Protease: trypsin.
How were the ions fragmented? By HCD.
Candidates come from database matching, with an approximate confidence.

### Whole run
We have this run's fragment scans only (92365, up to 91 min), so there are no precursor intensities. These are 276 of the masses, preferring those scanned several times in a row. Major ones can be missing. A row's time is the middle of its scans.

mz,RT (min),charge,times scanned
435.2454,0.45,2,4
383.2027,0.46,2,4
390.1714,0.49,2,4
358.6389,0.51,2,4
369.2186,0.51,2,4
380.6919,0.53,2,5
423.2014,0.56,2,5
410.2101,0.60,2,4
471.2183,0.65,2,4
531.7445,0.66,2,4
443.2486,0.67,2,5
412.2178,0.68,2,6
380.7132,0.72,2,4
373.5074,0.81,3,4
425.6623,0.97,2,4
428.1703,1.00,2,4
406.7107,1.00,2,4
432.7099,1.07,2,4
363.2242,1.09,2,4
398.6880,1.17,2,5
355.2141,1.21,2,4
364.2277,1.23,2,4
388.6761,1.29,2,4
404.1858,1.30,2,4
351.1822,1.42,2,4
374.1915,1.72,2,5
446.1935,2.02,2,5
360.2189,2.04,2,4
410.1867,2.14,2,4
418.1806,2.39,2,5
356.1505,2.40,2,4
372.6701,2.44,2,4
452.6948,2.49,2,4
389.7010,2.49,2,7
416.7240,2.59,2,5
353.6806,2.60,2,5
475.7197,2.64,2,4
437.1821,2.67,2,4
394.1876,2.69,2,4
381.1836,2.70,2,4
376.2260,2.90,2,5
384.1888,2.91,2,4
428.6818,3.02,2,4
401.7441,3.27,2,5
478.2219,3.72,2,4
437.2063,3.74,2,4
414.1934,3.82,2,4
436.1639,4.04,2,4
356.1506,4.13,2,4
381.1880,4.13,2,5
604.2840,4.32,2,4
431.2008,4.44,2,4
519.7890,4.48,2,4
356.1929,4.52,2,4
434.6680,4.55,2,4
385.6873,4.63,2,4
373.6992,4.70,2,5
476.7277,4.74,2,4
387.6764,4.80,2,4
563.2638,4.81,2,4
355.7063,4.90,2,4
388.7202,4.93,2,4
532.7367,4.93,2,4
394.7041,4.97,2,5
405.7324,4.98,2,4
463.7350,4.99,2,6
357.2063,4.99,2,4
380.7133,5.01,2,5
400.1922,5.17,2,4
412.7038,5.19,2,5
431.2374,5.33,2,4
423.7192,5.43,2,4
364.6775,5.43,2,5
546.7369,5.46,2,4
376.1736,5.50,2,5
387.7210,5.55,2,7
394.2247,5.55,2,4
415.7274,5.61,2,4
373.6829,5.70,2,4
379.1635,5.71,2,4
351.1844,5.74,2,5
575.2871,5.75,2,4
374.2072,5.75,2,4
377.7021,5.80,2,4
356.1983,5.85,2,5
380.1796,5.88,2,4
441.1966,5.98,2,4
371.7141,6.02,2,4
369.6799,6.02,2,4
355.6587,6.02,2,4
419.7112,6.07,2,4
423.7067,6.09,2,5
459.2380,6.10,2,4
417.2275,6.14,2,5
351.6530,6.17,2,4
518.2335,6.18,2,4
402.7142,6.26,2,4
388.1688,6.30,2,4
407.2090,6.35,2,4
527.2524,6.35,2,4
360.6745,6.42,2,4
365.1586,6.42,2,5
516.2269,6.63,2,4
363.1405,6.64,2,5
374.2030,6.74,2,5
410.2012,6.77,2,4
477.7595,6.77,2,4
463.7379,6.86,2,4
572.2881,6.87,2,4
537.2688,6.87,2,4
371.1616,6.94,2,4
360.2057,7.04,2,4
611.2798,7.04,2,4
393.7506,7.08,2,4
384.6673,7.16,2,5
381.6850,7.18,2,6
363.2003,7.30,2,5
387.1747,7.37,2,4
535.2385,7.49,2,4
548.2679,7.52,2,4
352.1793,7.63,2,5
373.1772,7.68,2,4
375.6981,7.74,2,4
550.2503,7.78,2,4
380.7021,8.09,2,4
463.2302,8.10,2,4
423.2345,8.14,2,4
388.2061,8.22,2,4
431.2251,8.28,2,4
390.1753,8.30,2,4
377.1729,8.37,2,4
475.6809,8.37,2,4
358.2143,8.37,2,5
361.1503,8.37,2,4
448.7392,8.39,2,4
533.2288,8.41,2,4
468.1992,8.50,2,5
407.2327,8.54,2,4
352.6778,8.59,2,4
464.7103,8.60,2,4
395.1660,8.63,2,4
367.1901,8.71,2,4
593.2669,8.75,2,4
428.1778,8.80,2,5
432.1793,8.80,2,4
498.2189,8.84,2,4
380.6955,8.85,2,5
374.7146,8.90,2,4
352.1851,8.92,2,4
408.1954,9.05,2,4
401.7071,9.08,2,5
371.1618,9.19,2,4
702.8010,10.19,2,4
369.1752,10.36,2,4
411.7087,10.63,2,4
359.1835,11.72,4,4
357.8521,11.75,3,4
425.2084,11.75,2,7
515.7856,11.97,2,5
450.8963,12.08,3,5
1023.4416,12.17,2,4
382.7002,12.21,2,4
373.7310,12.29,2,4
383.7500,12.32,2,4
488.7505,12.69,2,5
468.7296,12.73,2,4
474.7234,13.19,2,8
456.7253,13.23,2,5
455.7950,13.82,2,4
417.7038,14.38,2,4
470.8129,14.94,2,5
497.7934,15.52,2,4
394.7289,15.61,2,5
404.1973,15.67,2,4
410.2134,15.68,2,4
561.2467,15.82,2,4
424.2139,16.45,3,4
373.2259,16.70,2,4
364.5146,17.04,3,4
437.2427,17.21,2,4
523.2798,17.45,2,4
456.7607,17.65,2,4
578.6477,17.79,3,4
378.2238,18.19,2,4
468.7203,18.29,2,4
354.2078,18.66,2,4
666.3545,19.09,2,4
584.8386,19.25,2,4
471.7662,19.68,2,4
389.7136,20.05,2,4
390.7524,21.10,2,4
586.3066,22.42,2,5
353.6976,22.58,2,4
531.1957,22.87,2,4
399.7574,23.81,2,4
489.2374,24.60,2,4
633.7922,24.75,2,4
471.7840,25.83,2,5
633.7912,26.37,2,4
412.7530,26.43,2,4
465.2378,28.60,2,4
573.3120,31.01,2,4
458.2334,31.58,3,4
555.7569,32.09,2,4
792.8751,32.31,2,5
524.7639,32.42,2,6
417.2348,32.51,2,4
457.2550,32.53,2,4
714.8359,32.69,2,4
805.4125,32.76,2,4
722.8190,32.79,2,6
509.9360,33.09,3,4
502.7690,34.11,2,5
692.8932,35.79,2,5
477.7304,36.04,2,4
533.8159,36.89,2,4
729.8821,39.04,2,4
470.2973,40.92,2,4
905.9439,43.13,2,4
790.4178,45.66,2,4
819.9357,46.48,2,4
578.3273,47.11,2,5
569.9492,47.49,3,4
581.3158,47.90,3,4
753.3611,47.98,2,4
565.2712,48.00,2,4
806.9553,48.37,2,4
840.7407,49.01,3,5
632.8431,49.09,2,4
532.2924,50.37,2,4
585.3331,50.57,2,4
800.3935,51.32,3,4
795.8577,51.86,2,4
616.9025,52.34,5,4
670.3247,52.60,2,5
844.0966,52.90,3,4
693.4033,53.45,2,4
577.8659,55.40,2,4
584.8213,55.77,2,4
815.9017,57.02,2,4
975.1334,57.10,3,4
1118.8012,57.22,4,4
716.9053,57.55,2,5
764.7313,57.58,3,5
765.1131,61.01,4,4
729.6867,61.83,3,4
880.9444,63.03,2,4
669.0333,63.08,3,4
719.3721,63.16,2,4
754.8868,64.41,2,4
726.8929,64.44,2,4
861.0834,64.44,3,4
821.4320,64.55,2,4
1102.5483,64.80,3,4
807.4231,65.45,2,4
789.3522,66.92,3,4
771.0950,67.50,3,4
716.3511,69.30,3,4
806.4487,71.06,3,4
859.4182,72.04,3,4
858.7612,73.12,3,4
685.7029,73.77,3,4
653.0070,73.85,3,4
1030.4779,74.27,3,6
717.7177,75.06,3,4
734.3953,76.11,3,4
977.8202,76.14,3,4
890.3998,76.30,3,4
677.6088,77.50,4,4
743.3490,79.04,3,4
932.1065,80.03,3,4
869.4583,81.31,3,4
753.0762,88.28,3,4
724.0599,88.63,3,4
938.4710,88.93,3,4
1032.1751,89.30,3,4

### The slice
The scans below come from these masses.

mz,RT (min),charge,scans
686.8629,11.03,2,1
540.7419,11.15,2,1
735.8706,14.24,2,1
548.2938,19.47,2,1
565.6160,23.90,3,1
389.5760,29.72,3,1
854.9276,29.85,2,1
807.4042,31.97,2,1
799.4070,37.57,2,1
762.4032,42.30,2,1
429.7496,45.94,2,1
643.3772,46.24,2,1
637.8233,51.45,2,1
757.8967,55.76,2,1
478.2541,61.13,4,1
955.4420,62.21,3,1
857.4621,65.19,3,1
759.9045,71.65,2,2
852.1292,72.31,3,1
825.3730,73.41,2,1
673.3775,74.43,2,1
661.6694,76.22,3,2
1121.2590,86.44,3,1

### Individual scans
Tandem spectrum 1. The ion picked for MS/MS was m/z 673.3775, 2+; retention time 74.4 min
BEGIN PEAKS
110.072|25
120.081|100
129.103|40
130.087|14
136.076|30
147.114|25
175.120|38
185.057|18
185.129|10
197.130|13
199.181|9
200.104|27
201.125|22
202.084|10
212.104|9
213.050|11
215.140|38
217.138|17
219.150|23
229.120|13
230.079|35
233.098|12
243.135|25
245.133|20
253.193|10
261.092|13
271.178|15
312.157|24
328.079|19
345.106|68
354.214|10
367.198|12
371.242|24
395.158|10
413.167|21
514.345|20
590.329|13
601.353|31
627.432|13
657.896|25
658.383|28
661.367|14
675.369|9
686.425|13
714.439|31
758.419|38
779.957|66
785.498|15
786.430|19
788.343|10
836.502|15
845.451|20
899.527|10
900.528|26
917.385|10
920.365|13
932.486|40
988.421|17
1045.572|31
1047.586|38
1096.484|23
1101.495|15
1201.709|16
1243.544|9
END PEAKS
Ranking:
- AAGVFDVADLVLR (0.99)
Identified fragments: 175.120 y(1); 686.425 y(6); 785.498 y(7); 900.528 y(8); 1047.586 y(9); 200.104 b(3); 271.178 y(2)-NH3; 120.081 immonium F

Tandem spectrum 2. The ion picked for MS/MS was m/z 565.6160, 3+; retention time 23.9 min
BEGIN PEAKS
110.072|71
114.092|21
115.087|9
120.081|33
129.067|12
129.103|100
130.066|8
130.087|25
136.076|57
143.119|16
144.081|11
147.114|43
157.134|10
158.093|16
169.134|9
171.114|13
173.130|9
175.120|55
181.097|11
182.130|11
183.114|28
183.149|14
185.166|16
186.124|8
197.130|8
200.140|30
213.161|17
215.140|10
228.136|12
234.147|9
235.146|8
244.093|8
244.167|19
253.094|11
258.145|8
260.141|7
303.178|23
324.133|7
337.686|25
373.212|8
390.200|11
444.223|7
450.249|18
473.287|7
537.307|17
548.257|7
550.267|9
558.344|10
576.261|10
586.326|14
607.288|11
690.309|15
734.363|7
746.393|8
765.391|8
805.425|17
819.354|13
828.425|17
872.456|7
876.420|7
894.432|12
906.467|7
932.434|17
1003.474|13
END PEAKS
Ranking:
- QVLVDHALENGENEK (0.99)
Identified fragments: 147.114 y(1); 390.200 y(3); 576.261 y(5); 690.309 y(6); 819.354 y(7); 932.434 y(8); 1003.474 y(9); 734.363 y(13)++; 228.136 b(2); 129.103 y(1)-H2O; 130.087 y(1)-NH3; 258.145 y(2)-H2O; 130.066 y(2)-NH3++; 537.307 b(5)-H2O; 337.686 b(6)-H2O++; 746.393 b(7)-NH3; 200.140 a(2); 324.133 DHA internal; 110.072 immonium H

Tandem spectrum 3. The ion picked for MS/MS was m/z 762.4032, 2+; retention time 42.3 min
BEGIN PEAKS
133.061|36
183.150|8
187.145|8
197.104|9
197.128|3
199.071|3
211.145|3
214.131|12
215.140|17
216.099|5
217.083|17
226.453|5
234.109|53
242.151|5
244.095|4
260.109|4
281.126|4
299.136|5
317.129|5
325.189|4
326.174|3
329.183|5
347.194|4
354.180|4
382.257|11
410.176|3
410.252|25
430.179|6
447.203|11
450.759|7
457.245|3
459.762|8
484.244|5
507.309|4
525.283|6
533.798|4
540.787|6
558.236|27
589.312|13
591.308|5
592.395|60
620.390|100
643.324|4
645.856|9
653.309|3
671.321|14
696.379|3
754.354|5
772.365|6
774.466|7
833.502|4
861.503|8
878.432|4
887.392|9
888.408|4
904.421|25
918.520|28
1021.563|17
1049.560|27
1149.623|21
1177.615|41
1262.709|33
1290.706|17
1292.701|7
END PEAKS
Ranking:
- GRPVPIPGSGMQLTN (0.99)
Identified fragments: 133.061 y(1); 234.109 y(2); 347.194 y(3); 904.421 y(9); 214.131 b(2); 410.252 b(4); 507.309 b(5); 620.390 b(6); 774.466 b(8); 861.503 b(9); 918.520 b(10); 459.762 b(10)++; 1049.560 b(11); 525.283 b(11)++; 1177.615 b(12); 589.312 b(12)++; 1290.706 b(13); 645.856 b(13)++; 696.379 b(14)++; 216.099 y(2)-H2O; 217.083 y(2)-NH3; 329.183 y(3)-H2O; 457.245 y(4)-H2O; 887.392 y(9)-NH3; 197.104 b(2)-NH3; 450.759 b(10)-H2O++; 382.257 a(4); 592.395 a(6); 833.502 a(9); 1021.563 a(11); 1149.623 a(12); 1262.709 a(13); 183.150 PI-CO internal; 187.145 LT-CO internal; 197.128 PV internal; 211.145 PI internal; 215.140 LT internal; 242.151 QL internal; 260.109 MQ internal; 299.136 PGSG internal; 317.129 GMQ internal; 430.179 PGSGM internal; 558.236 PGSGMQ internal

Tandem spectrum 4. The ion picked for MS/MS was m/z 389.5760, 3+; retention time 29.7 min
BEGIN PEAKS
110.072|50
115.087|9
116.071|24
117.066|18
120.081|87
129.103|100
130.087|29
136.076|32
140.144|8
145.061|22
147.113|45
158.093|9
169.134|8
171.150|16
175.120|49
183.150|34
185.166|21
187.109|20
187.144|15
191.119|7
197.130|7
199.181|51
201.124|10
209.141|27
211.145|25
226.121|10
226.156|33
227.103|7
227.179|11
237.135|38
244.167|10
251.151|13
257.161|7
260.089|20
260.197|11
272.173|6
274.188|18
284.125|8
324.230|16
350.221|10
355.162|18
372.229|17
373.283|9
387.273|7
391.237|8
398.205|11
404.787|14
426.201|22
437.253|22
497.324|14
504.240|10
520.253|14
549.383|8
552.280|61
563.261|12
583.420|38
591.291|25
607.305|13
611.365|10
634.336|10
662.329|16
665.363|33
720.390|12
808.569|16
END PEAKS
Ranking:
- SGDVPKPILLK (0.99)
Identified fragments: 147.113 y(1); 260.197 y(2); 373.283 y(3); 187.144 y(3)++; 583.420 y(5); 808.569 y(7); 404.787 y(7)++; 145.061 b(2); 260.089 b(3); 129.103 y(1)-H2O; 130.087 y(1)-NH3; 117.066 a(2)

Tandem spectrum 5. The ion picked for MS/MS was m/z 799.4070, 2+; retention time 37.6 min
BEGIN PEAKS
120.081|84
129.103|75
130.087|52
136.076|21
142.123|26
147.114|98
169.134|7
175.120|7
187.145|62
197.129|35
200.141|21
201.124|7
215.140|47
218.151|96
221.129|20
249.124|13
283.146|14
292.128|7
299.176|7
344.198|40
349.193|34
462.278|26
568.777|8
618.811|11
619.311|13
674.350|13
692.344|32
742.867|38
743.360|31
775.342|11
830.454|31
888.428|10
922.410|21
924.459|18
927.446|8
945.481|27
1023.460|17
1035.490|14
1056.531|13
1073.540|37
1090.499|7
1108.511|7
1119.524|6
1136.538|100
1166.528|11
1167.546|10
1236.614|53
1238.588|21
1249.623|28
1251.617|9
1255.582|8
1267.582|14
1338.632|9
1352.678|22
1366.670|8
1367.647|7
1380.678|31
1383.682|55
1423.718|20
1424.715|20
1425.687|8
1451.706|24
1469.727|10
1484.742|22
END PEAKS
Ranking:
- ITFYQDRPDIMAK (0.99)
Identified fragments: 147.114 y(1); 218.151 y(2); 349.193 y(3); 462.278 y(4); 674.350 y(6); 830.454 y(7); 945.481 y(8); 1073.540 y(9); 1236.614 y(10); 618.811 y(10)++; 1383.682 y(11); 692.344 y(11)++; 1484.742 y(12); 742.867 y(12)++; 215.140 b(2); 924.459 b(7); 1136.538 b(9); 568.777 b(9)++; 1249.623 b(10); 1380.678 b(11); 1451.706 b(12); 129.103 y(1)-H2O; 130.087 y(1)-NH3; 200.141 y(2)-H2O; 201.124 y(2)-NH3; 1056.531 y(9)-NH3; 1366.670 y(11)-NH3; 197.129 b(2)-H2O; 344.198 b(3)-H2O; 1119.524 b(9)-NH3; 187.145 a(2); 1352.678 a(11); 1423.718 a(12); 221.129 TF-CO internal; 249.124 TF internal; 120.081 immonium F; 136.076 immonium Y; 619.311 y(10)++ iso1; 1424.715 a(12) iso1

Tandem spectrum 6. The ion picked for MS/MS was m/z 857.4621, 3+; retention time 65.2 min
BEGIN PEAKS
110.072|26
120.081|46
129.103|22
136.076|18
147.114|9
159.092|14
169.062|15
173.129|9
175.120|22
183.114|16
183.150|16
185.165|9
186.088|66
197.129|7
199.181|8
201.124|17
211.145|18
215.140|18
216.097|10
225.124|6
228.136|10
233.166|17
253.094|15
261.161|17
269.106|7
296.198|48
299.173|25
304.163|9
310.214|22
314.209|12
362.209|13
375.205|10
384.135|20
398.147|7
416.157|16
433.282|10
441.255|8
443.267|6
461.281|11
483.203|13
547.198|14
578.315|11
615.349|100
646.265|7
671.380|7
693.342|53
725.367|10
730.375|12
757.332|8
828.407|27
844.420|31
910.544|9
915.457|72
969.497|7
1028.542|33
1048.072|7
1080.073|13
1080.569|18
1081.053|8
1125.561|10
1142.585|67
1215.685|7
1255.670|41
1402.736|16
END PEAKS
Ranking:
- GQIIGWQNIELISDRPLETM[+15.9949]LK (0.60)
Identified fragments: 147.114 y(1); 1080.073 y(18)++; 186.088 b(2); 299.173 b(3); 129.103 y(1)-H2O; 169.062 b(2)-NH3; 159.092 immonium W; 1080.569 y(18)++ iso1

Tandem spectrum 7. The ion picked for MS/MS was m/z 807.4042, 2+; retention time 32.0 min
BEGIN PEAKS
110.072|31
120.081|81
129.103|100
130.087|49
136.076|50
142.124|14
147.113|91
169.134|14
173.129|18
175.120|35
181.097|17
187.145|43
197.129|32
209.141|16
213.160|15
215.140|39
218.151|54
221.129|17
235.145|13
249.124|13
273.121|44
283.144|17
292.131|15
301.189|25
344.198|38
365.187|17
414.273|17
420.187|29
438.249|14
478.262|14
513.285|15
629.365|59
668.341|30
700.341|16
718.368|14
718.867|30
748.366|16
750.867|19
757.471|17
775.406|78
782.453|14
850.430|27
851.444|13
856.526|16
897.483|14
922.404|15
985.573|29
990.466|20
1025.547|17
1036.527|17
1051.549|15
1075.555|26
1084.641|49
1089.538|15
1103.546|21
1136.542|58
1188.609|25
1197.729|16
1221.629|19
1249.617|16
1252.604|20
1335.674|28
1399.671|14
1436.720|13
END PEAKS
Against scan 5, this peptide measures about 15.99 Da heavier. Recurring here: that scan's b(2), b(9), b(10), y(1) and y(2). Moved by the same mass, divided by the ion's charge: that scan's y(3) to 365.187, y(9) to 1089.538, y(10) to 1252.604, y(11) to 1399.671, y(11)++ to 700.341.
Ranking:
- ITFYQDRPDIM[+15.9949]AK (0.99)
Identified fragments: 147.113 y(1); 218.151 y(2); 365.187 y(3); 1089.538 y(9); 1252.604 y(10); 1399.671 y(11); 700.341 y(11)++; 750.867 y(12)++; 215.140 b(2); 1136.542 b(9); 1249.617 b(10); 129.103 y(1)-H2O; 130.087 y(1)-NH3; 301.189 y(3)-CH4SO; 414.273 y(4)-CH4SO; 782.453 y(7)-CH4SO; 897.483 y(8)-CH4SO; 1025.547 y(9)-CH4SO; 1188.609 y(10)-CH4SO; 1335.674 y(11)-CH4SO; 668.341 y(11)-CH4SO++; 1436.720 y(12)-CH4SO; 718.867 y(12)-CH4SO++; 197.129 b(2)-H2O; 344.198 b(3)-H2O; 187.145 a(2); 1221.629 a(10); 775.406 precursor-CH4SO++; 120.081 immonium F; 136.076 immonium Y

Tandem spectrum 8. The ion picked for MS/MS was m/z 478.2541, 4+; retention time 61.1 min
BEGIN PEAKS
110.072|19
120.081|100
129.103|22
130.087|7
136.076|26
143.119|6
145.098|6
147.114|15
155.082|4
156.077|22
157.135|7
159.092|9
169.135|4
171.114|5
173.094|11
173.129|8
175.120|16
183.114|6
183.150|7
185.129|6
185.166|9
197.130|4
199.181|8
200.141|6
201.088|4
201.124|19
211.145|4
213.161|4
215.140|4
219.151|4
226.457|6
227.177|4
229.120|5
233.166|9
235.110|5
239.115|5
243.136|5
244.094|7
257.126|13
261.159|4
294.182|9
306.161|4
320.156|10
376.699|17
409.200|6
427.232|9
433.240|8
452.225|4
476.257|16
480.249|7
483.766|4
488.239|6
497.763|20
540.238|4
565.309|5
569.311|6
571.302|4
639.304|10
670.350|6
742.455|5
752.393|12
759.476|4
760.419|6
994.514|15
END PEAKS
Ranking:
- RDHMVLLEFVTAAGITH (0.99)
Identified fragments: 156.077 y(1); 257.126 y(2); 427.232 y(4); 569.311 y(6); 670.350 y(7); 409.200 b(3); 540.238 b(4); 639.304 b(5); 320.156 b(5)++; 752.393 b(6); 376.699 b(6)++; 433.240 b(7)++; 994.514 b(8); 497.763 b(8)++; 571.302 b(9)++; 239.115 y(2)-H2O; 480.249 y(5)-H2O; 143.119 GI-CO internal; 145.098 TA-CO internal; 155.082 TA-H2O internal; 171.114 GI internal; 173.094 TA internal; 173.129 VT-CO internal; 183.114 VT-H2O internal; 185.166 VL-CO internal; 197.130 IT-H2O internal; 199.181 LL-CO internal; 201.124 VT internal; 213.161 VL internal; 215.140 IT internal; 227.177 LL internal; 243.136 LE internal; 110.072 immonium H; 120.081 immonium F

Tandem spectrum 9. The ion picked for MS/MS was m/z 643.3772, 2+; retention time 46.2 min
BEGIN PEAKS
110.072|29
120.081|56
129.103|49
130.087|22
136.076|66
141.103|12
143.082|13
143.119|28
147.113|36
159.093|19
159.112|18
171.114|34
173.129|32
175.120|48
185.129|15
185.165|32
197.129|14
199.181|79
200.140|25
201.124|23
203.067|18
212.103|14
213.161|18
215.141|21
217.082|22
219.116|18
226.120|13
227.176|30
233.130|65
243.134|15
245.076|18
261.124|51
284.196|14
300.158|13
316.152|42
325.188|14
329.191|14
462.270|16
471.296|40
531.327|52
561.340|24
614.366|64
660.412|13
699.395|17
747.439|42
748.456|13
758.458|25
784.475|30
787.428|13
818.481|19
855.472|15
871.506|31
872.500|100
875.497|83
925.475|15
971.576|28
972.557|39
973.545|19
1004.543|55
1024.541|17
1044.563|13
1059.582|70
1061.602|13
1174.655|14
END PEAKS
Ranking:
- LLSTSGLPQLTR (0.95)
Identified fragments: 175.120 y(1); 614.366 y(5); 784.475 y(7); 871.506 y(8); 972.557 y(9); 1059.582 y(10); 227.176 b(2); 199.181 a(2)

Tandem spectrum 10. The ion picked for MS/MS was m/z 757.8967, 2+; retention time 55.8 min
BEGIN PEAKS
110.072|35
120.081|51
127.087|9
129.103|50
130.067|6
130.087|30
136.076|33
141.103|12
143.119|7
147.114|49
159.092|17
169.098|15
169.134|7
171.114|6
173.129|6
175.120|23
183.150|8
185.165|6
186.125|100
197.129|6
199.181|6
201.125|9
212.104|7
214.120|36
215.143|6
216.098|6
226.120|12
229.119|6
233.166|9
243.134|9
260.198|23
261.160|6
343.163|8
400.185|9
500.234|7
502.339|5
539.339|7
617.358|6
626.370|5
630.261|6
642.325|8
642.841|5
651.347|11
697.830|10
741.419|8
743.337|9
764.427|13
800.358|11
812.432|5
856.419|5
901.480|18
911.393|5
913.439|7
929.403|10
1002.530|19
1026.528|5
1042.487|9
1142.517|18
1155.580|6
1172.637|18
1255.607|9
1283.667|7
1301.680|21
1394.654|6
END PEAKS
Ranking:
- NVEGLTHFDEILK (0.99)
Identified fragments: 147.114 y(1); 260.198 y(2); 617.358 y(5); 764.427 y(6); 901.480 y(7); 1002.530 y(8); 1172.637 y(10); 1301.680 y(11); 651.347 y(11)++; 214.120 b(2); 343.163 b(3); 400.185 b(4); 1142.517 b(10); 1255.607 b(11); 129.103 y(1)-H2O; 130.087 y(1)-NH3; 1283.667 y(11)-H2O; 186.125 a(2); 143.119 GL-CO internal; 171.114 GL internal; 201.125 VE-CO internal; 229.119 VE internal; 243.134 EI internal; 110.072 immonium H; 120.081 immonium F

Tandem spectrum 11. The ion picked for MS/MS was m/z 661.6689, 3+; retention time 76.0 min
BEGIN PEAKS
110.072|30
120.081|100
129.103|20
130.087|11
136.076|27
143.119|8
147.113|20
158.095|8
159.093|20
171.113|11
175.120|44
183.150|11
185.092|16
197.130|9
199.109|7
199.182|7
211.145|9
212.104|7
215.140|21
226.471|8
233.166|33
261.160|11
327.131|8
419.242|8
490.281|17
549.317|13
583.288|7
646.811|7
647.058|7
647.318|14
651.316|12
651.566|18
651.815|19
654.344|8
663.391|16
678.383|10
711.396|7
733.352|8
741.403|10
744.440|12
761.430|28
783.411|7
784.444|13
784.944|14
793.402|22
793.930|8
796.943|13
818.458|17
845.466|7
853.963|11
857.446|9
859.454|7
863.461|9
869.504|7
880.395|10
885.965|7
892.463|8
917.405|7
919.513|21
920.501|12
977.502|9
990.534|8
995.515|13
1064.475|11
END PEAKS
Ranking: unknown

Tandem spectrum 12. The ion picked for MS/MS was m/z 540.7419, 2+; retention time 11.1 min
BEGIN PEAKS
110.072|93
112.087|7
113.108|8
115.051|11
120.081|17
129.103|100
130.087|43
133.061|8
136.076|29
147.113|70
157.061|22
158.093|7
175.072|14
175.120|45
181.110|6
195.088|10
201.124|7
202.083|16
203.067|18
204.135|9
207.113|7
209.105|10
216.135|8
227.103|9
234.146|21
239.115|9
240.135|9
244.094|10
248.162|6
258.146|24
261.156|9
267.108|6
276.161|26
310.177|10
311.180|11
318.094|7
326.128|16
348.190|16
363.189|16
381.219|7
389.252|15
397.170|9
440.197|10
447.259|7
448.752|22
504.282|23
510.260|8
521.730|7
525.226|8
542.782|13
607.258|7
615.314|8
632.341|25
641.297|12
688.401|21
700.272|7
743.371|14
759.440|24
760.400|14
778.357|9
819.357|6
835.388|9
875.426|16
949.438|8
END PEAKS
Ranking: unidentified

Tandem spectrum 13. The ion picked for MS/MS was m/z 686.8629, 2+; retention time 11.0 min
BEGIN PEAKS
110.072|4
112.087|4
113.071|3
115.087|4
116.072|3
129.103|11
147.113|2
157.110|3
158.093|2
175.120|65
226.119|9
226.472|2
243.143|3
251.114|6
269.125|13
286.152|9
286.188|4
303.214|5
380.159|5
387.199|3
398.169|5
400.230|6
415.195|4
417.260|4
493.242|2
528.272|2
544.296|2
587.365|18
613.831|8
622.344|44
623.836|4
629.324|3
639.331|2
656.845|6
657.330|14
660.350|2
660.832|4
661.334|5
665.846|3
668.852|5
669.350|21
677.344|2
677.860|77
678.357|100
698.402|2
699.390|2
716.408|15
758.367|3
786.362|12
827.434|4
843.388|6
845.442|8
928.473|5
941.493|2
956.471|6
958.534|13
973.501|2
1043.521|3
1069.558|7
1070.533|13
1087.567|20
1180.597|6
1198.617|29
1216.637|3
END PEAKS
Ranking:
- ERELEEGINKR (0.99)
Identified fragments: 175.120 y(1); 303.214 y(2); 417.260 y(3); 587.365 y(5); 716.408 y(6); 845.442 y(7); 958.534 y(8); 1087.567 y(9); 544.296 y(9)++; 622.344 y(10)++; 286.152 b(2); 415.195 b(3); 528.272 b(4); 657.330 b(5); 786.362 b(6); 843.388 b(7); 956.471 b(8); 1070.533 b(9); 1198.617 b(10); 157.110 y(1)-H2O; 158.093 y(1)-NH3; 286.188 y(2)-NH3; 400.230 y(3)-NH3; 698.402 y(6)-H2O; 699.390 y(6)-NH3; 827.434 y(7)-H2O; 941.493 y(8)-NH3; 1069.558 y(9)-H2O; 613.831 y(10)-NH3++; 269.125 b(2)-NH3; 398.169 b(3)-NH3; 1180.597 b(10)-H2O; 387.199 a(3); 629.324 a(5); 758.367 a(6); 928.473 a(8); 677.860 precursor-H2O++; 678.357 precursor-NH3++; 112.087 immonium R-NH3

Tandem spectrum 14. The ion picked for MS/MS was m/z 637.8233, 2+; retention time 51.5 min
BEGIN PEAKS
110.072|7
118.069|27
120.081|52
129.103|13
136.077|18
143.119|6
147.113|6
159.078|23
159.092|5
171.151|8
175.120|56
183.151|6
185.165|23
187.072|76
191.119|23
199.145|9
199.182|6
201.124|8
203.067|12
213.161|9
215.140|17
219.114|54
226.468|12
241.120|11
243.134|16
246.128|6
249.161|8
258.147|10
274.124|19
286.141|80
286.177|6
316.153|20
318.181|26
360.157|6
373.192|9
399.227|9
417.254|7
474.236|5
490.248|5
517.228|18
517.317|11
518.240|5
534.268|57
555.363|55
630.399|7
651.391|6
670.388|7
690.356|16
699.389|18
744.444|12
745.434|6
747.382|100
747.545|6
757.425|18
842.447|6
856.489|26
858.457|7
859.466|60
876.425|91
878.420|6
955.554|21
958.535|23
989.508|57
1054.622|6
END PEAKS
Ranking:
- DAVLEGGVPFDR (0.99)
Identified fragments: 175.120 y(1); 534.268 y(4); 690.356 y(6); 747.382 y(7); 876.425 y(8); 989.508 y(9); 187.072 b(2); 286.141 b(3); 399.227 b(4); 159.078 a(2); 258.147 a(3); 185.165 VL-CO internal; 213.161 VL internal; 215.140 LE-CO internal; 243.134 LE internal; 360.157 PFD internal; 120.081 immonium F
Another precursor seems to contribute: AFVVVSDPIVAR, 2+, precursor 636.87. Ions: 219.114 b(2); 318.181 b(3); 417.254 b(4); 555.363 y(5); 670.388 y(6); 757.425 y(7); 856.489 y(8)

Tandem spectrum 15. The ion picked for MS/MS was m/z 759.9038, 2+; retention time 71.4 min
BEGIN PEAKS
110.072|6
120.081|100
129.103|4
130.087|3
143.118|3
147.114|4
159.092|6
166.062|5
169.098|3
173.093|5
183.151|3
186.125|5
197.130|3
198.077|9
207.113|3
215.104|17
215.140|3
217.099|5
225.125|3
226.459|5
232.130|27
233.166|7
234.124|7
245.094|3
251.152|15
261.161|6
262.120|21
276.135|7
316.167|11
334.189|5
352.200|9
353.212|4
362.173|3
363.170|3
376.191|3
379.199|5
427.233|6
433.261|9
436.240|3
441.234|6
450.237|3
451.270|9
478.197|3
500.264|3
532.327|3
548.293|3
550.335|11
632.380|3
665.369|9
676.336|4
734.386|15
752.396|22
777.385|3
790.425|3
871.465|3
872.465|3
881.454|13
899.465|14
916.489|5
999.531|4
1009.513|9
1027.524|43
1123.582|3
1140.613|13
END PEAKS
Ranking:
- LHTVVDSFQIFNV (0.99)
Identified fragments: 232.130 y(2); 379.199 y(3); 251.152 b(2); 352.200 b(3); 451.270 b(4); 550.335 b(5); 665.369 b(6); 752.396 b(7); 899.465 b(8); 450.237 b(8)++; 1027.524 b(9); 1140.613 b(10); 215.104 y(2)-NH3; 362.173 y(3)-NH3; 334.189 b(3)-H2O; 433.261 b(4)-H2O; 532.327 b(5)-H2O; 734.386 b(7)-H2O; 881.454 b(8)-H2O; 441.234 b(8)-H2O++; 1009.513 b(9)-H2O; 1123.582 b(10)-NH3; 999.531 a(9); 233.166 IF-CO internal; 234.124 FN-CO internal; 261.161 IF internal; 262.120 FN internal; 276.135 FQ internal; 363.170 SFQ internal; 478.197 DSFQ internal; 110.072 immonium H; 120.081 immonium F

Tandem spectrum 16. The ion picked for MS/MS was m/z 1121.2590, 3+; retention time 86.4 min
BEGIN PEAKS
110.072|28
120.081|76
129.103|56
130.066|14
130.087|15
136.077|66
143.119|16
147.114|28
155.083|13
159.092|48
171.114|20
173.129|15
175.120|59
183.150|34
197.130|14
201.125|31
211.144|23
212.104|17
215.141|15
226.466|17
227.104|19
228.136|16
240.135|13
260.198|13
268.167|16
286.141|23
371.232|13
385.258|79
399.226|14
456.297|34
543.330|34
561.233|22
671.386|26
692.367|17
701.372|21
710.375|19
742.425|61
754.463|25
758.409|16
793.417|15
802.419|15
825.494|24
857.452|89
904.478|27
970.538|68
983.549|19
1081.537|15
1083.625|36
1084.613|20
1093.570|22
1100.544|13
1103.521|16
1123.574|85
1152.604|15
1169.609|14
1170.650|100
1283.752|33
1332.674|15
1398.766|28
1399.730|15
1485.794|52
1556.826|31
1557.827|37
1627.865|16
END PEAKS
Ranking:
- GLDIQKVAGTWYSLAMAASDISLLDAQSAPLR (0.99)
Identified fragments: 175.120 y(1); 385.258 y(3); 456.297 y(4); 543.330 y(5); 671.386 y(6); 742.425 y(7); 857.452 y(8); 970.538 y(9); 1083.625 y(10); 1170.650 y(11); 1283.752 y(12); 1398.766 y(13); 1485.794 y(14); 1556.826 y(15); 1627.865 y(16); 171.114 b(2); 286.141 b(3); 399.226 b(4); 825.494 b(8); 983.549 b(10); 1332.674 b(12); 710.375 b(13)++; 802.419 b(15)++; 1152.604 b(11)-NH3; 701.372 b(13)-H2O++; 758.409 b(14)-NH3++; 793.417 b(15)-H2O++; 143.119 a(2); 371.232 a(4); 173.129 SL-CO internal; 183.150 PL-CO internal; 201.125 SL internal; 211.144 PL internal; 228.136 VAG internal; 136.077 immonium Y; 159.092 immonium W; 1557.827 y(15) iso1

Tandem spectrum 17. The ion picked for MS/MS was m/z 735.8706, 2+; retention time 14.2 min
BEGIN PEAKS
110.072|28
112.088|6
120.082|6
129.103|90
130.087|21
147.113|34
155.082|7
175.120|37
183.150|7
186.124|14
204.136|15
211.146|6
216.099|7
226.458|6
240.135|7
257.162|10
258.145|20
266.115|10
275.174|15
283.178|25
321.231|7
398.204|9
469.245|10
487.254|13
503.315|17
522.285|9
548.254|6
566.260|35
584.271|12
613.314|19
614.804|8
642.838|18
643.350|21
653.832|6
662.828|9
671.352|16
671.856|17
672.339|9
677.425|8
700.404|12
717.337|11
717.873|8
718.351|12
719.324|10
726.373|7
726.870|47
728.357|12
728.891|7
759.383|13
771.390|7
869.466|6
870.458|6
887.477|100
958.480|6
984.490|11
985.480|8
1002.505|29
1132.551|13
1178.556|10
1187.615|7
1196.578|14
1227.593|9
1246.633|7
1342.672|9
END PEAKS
Ranking:
- EGPGKDPFRPDQK (0.99)
Identified fragments: 147.113 y(1); 275.174 y(2); 487.254 y(4); 643.350 y(5); 887.477 y(7); 1002.505 y(8); 1187.615 y(10); 642.838 y(11)++; 671.352 y(12)++; 469.245 b(5); 584.271 b(6); 984.490 b(9); 1196.578 b(11); 662.828 b(12)++; 129.103 y(1)-H2O; 130.087 y(1)-NH3; 257.162 y(2)-H2O; 258.145 y(2)-NH3; 869.466 y(7)-H2O; 870.458 y(7)-NH3; 985.480 y(8)-NH3; 266.115 b(3)-H2O; 566.260 b(6)-H2O; 1178.556 b(11)-H2O; 726.870 precursor-H2O++; 155.082 GP internal; 186.124 GK internal; 283.178 PGK internal; 398.204 PGKD internal; 613.314 PFRPD internal; 112.088 immonium R-NH3; 120.082 immonium F; 671.856 y(12)++ iso1

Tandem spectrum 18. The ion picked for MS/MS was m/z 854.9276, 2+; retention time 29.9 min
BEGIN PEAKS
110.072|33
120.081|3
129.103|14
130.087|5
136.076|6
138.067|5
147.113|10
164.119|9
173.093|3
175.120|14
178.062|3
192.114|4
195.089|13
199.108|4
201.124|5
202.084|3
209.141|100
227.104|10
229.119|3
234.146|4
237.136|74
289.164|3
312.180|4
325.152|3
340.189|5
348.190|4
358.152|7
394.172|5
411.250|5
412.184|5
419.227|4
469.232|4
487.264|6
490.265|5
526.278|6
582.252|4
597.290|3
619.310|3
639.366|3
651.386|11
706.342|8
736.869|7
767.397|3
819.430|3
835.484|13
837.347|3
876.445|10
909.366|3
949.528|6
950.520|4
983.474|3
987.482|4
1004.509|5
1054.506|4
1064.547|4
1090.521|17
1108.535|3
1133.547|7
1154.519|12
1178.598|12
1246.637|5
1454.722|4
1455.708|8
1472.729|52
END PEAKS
Ranking:
- HVPEIEQGLSEAANSK (0.99)
Identified fragments: 147.113 y(1); 234.146 y(2); 348.190 y(3); 419.227 y(4); 490.265 y(5); 619.310 y(6); 706.342 y(7); 819.430 y(8); 876.445 y(9); 1004.509 y(10); 1133.547 y(11); 1246.637 y(12); 1472.729 y(14); 736.869 y(14)++; 237.136 b(2); 129.103 y(1)-H2O; 130.087 y(1)-NH3; 987.482 y(10)-NH3; 1454.722 y(14)-H2O; 1455.708 y(14)-NH3; 209.141 a(2); 199.108 PE-CO internal; 201.124 LS internal; 202.084 NS internal; 227.104 PE internal; 340.189 PEI internal; 469.232 PEIE internal; 597.290 PEIEQ internal; 110.072 immonium H

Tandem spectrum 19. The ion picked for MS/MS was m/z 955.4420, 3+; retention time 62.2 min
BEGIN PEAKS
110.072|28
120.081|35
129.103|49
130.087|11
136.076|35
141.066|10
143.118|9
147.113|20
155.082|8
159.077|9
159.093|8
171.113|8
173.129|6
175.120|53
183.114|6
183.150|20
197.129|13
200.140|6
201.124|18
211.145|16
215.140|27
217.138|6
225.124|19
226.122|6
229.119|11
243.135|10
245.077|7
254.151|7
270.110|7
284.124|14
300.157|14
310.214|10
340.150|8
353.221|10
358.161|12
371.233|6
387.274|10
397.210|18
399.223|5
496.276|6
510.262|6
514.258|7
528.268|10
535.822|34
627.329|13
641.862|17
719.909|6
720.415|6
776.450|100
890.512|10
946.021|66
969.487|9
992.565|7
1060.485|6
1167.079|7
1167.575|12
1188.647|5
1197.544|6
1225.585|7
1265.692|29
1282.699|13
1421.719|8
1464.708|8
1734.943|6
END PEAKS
Ranking:
- GTEDEPGEIVMIEGPIHSSNMMLYSK (0.90)
Identified fragments: 147.113 y(1); 397.210 y(3); 1060.485 y(9); 1197.544 y(10); 1464.708 y(13); 1167.079 y(21)++; 159.077 b(2); 129.103 y(1)-H2O; 130.087 y(1)-NH3; 141.066 b(2)-H2O; 270.110 b(3)-H2O; 110.072 immonium H; 136.076 immonium Y; 1167.575 y(21)++ iso1

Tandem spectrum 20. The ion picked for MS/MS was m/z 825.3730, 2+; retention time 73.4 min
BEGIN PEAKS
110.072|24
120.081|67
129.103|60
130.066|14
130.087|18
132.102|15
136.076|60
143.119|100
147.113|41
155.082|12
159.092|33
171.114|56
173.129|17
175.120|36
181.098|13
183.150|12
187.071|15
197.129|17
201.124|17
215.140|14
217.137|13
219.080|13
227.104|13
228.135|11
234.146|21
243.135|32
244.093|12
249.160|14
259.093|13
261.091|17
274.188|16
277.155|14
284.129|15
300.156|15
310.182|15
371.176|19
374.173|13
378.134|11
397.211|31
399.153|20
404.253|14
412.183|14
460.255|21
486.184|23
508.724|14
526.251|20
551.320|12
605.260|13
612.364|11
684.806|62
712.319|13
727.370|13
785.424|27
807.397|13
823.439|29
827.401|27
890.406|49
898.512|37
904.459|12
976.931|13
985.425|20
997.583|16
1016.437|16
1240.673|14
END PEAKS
Ranking: unassigned

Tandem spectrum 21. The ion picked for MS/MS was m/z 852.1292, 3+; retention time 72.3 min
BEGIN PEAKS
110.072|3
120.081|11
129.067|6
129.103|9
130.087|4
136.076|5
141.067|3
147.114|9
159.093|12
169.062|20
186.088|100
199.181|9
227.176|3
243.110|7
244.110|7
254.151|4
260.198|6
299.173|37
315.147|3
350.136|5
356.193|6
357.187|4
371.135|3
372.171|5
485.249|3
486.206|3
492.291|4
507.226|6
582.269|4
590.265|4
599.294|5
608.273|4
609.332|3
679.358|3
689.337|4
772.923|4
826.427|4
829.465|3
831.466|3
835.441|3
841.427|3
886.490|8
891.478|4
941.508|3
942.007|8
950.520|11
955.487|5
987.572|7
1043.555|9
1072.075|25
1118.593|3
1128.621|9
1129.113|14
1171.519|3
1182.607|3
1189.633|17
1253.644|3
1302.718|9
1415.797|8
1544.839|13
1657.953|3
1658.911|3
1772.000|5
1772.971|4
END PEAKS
Ranking:
- GQIIGWQNIELISDRPLETMLK (0.99)
Identified fragments: 147.114 y(1); 260.198 y(2); 492.291 y(4); 831.466 y(7); 987.572 y(8); 1189.633 y(10); 1302.718 y(11); 1415.797 y(12); 1544.839 y(13); 772.923 y(13)++; 829.465 y(14)++; 886.490 y(15)++; 950.520 y(16)++; 1043.555 y(17)++; 1072.075 y(18)++; 1128.621 y(19)++; 186.088 b(2); 299.173 b(3); 129.103 y(1)-H2O; 130.087 y(1)-NH3; 941.508 y(16)-H2O++; 942.007 y(16)-NH3++; 169.062 b(2)-NH3; 199.181 II-CO internal; 227.176 II internal; 243.110 QN internal; 244.110 GW internal; 315.147 WQ internal; 356.193 QNI internal; 372.171 GWQ internal; 159.093 immonium W; 1129.113 y(19)++ iso1
Another precursor seems to contribute: FSDVANLEFLM[+15.9949]FPR, 2+, precursor 851.42. Ions: 350.136 b(3); 679.358 y(5); 826.427 y(6); 1182.607 y(9); 1253.644 y(10)

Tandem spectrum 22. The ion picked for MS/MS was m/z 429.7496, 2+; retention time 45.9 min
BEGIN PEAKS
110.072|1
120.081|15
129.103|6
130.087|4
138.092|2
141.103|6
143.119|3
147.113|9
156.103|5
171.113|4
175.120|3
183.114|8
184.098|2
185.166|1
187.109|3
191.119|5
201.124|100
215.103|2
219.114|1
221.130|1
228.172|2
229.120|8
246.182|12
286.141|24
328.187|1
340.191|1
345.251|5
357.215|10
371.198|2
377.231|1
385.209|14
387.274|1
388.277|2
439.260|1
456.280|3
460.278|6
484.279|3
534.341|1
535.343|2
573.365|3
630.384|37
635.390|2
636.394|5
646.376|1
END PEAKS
Ranking:
- DLGLDVVK (0.99)
Identified fragments: 147.113 y(1); 246.182 y(2); 345.251 y(3); 460.278 y(4); 573.365 y(5); 630.384 y(6); 229.120 b(2); 286.141 b(3); 129.103 y(1)-H2O; 130.087 y(1)-NH3; 228.172 y(2)-H2O; 201.124 a(2); 143.119 LG-CO internal; 171.113 LG internal; 187.109 DV-CO internal; 215.103 DV internal; 328.187 LDV internal; 385.209 GLDV internal

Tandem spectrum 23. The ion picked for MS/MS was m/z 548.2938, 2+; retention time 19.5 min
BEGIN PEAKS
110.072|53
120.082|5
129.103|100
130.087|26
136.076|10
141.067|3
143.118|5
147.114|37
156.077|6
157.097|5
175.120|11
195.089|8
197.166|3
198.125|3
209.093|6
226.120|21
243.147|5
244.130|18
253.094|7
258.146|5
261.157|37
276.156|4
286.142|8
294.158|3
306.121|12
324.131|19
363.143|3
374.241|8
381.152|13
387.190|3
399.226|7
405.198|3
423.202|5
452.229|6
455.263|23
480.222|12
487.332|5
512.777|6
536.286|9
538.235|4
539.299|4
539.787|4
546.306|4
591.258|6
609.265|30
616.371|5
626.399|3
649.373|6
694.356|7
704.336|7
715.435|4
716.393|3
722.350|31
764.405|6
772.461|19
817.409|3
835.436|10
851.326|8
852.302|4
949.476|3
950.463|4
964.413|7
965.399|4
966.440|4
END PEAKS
Ranking:
- ADHGVELLNK (0.99)
Identified fragments: 147.114 y(1); 261.157 y(2); 374.241 y(3); 616.371 y(5); 715.435 y(6); 772.461 y(7); 455.263 y(8)++; 512.777 y(9)++; 324.131 b(3); 381.152 b(4); 480.222 b(5); 609.265 b(6); 722.350 b(7); 835.436 b(8); 949.476 b(9); 129.103 y(1)-H2O; 130.087 y(1)-NH3; 243.147 y(2)-H2O; 244.130 y(2)-NH3; 306.121 b(3)-H2O; 363.143 b(4)-H2O; 591.258 b(6)-H2O; 704.336 b(7)-H2O; 452.229 a(5); 694.356 a(7); 539.787 precursor-NH3++; 157.097 GV internal; 195.089 HG internal; 253.094 DH internal; 286.142 GVE internal; 294.158 HGV internal; 399.226 GVEL internal; 423.202 HGVE internal; 110.072 immonium H

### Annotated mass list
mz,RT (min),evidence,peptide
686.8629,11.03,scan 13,ERELEEGINKR
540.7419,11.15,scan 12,unknown
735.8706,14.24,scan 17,EGPGKDPFRPDQK
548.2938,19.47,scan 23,ADHGVELLNK
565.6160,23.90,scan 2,QVLVDHALENGENEK
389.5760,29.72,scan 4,SGDVPKPILLK
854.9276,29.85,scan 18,HVPEIEQGLSEAANSK
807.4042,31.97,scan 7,ITFYQDRPDIM[+15.9949]AK
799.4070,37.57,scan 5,ITFYQDRPDIMAK
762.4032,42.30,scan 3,GRPVPIPGSGMQLTN
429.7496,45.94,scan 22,DLGLDVVK
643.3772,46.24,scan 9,LLSTSGLPQLTR
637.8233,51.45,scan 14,DAVLEGGVPFDR
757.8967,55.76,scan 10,NVEGLTHFDEILK
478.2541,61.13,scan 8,RDHMVLLEFVTAAGITH
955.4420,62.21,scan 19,GTEDEPGEIVMIEGPIHSSNMMLYSK
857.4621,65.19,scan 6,GQIIGWQNIELISDRPLETM[+15.9949]LK (uncertain)
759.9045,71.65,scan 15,LHTVVDSFQIFNV
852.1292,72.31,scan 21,GQIIGWQNIELISDRPLETMLK
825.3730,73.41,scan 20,unknown
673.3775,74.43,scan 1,AAGVFDVADLVLR
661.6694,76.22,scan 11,unknown
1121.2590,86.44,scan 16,GLDIQKVAGTWYSLAMAASDISLLDAQSAPLR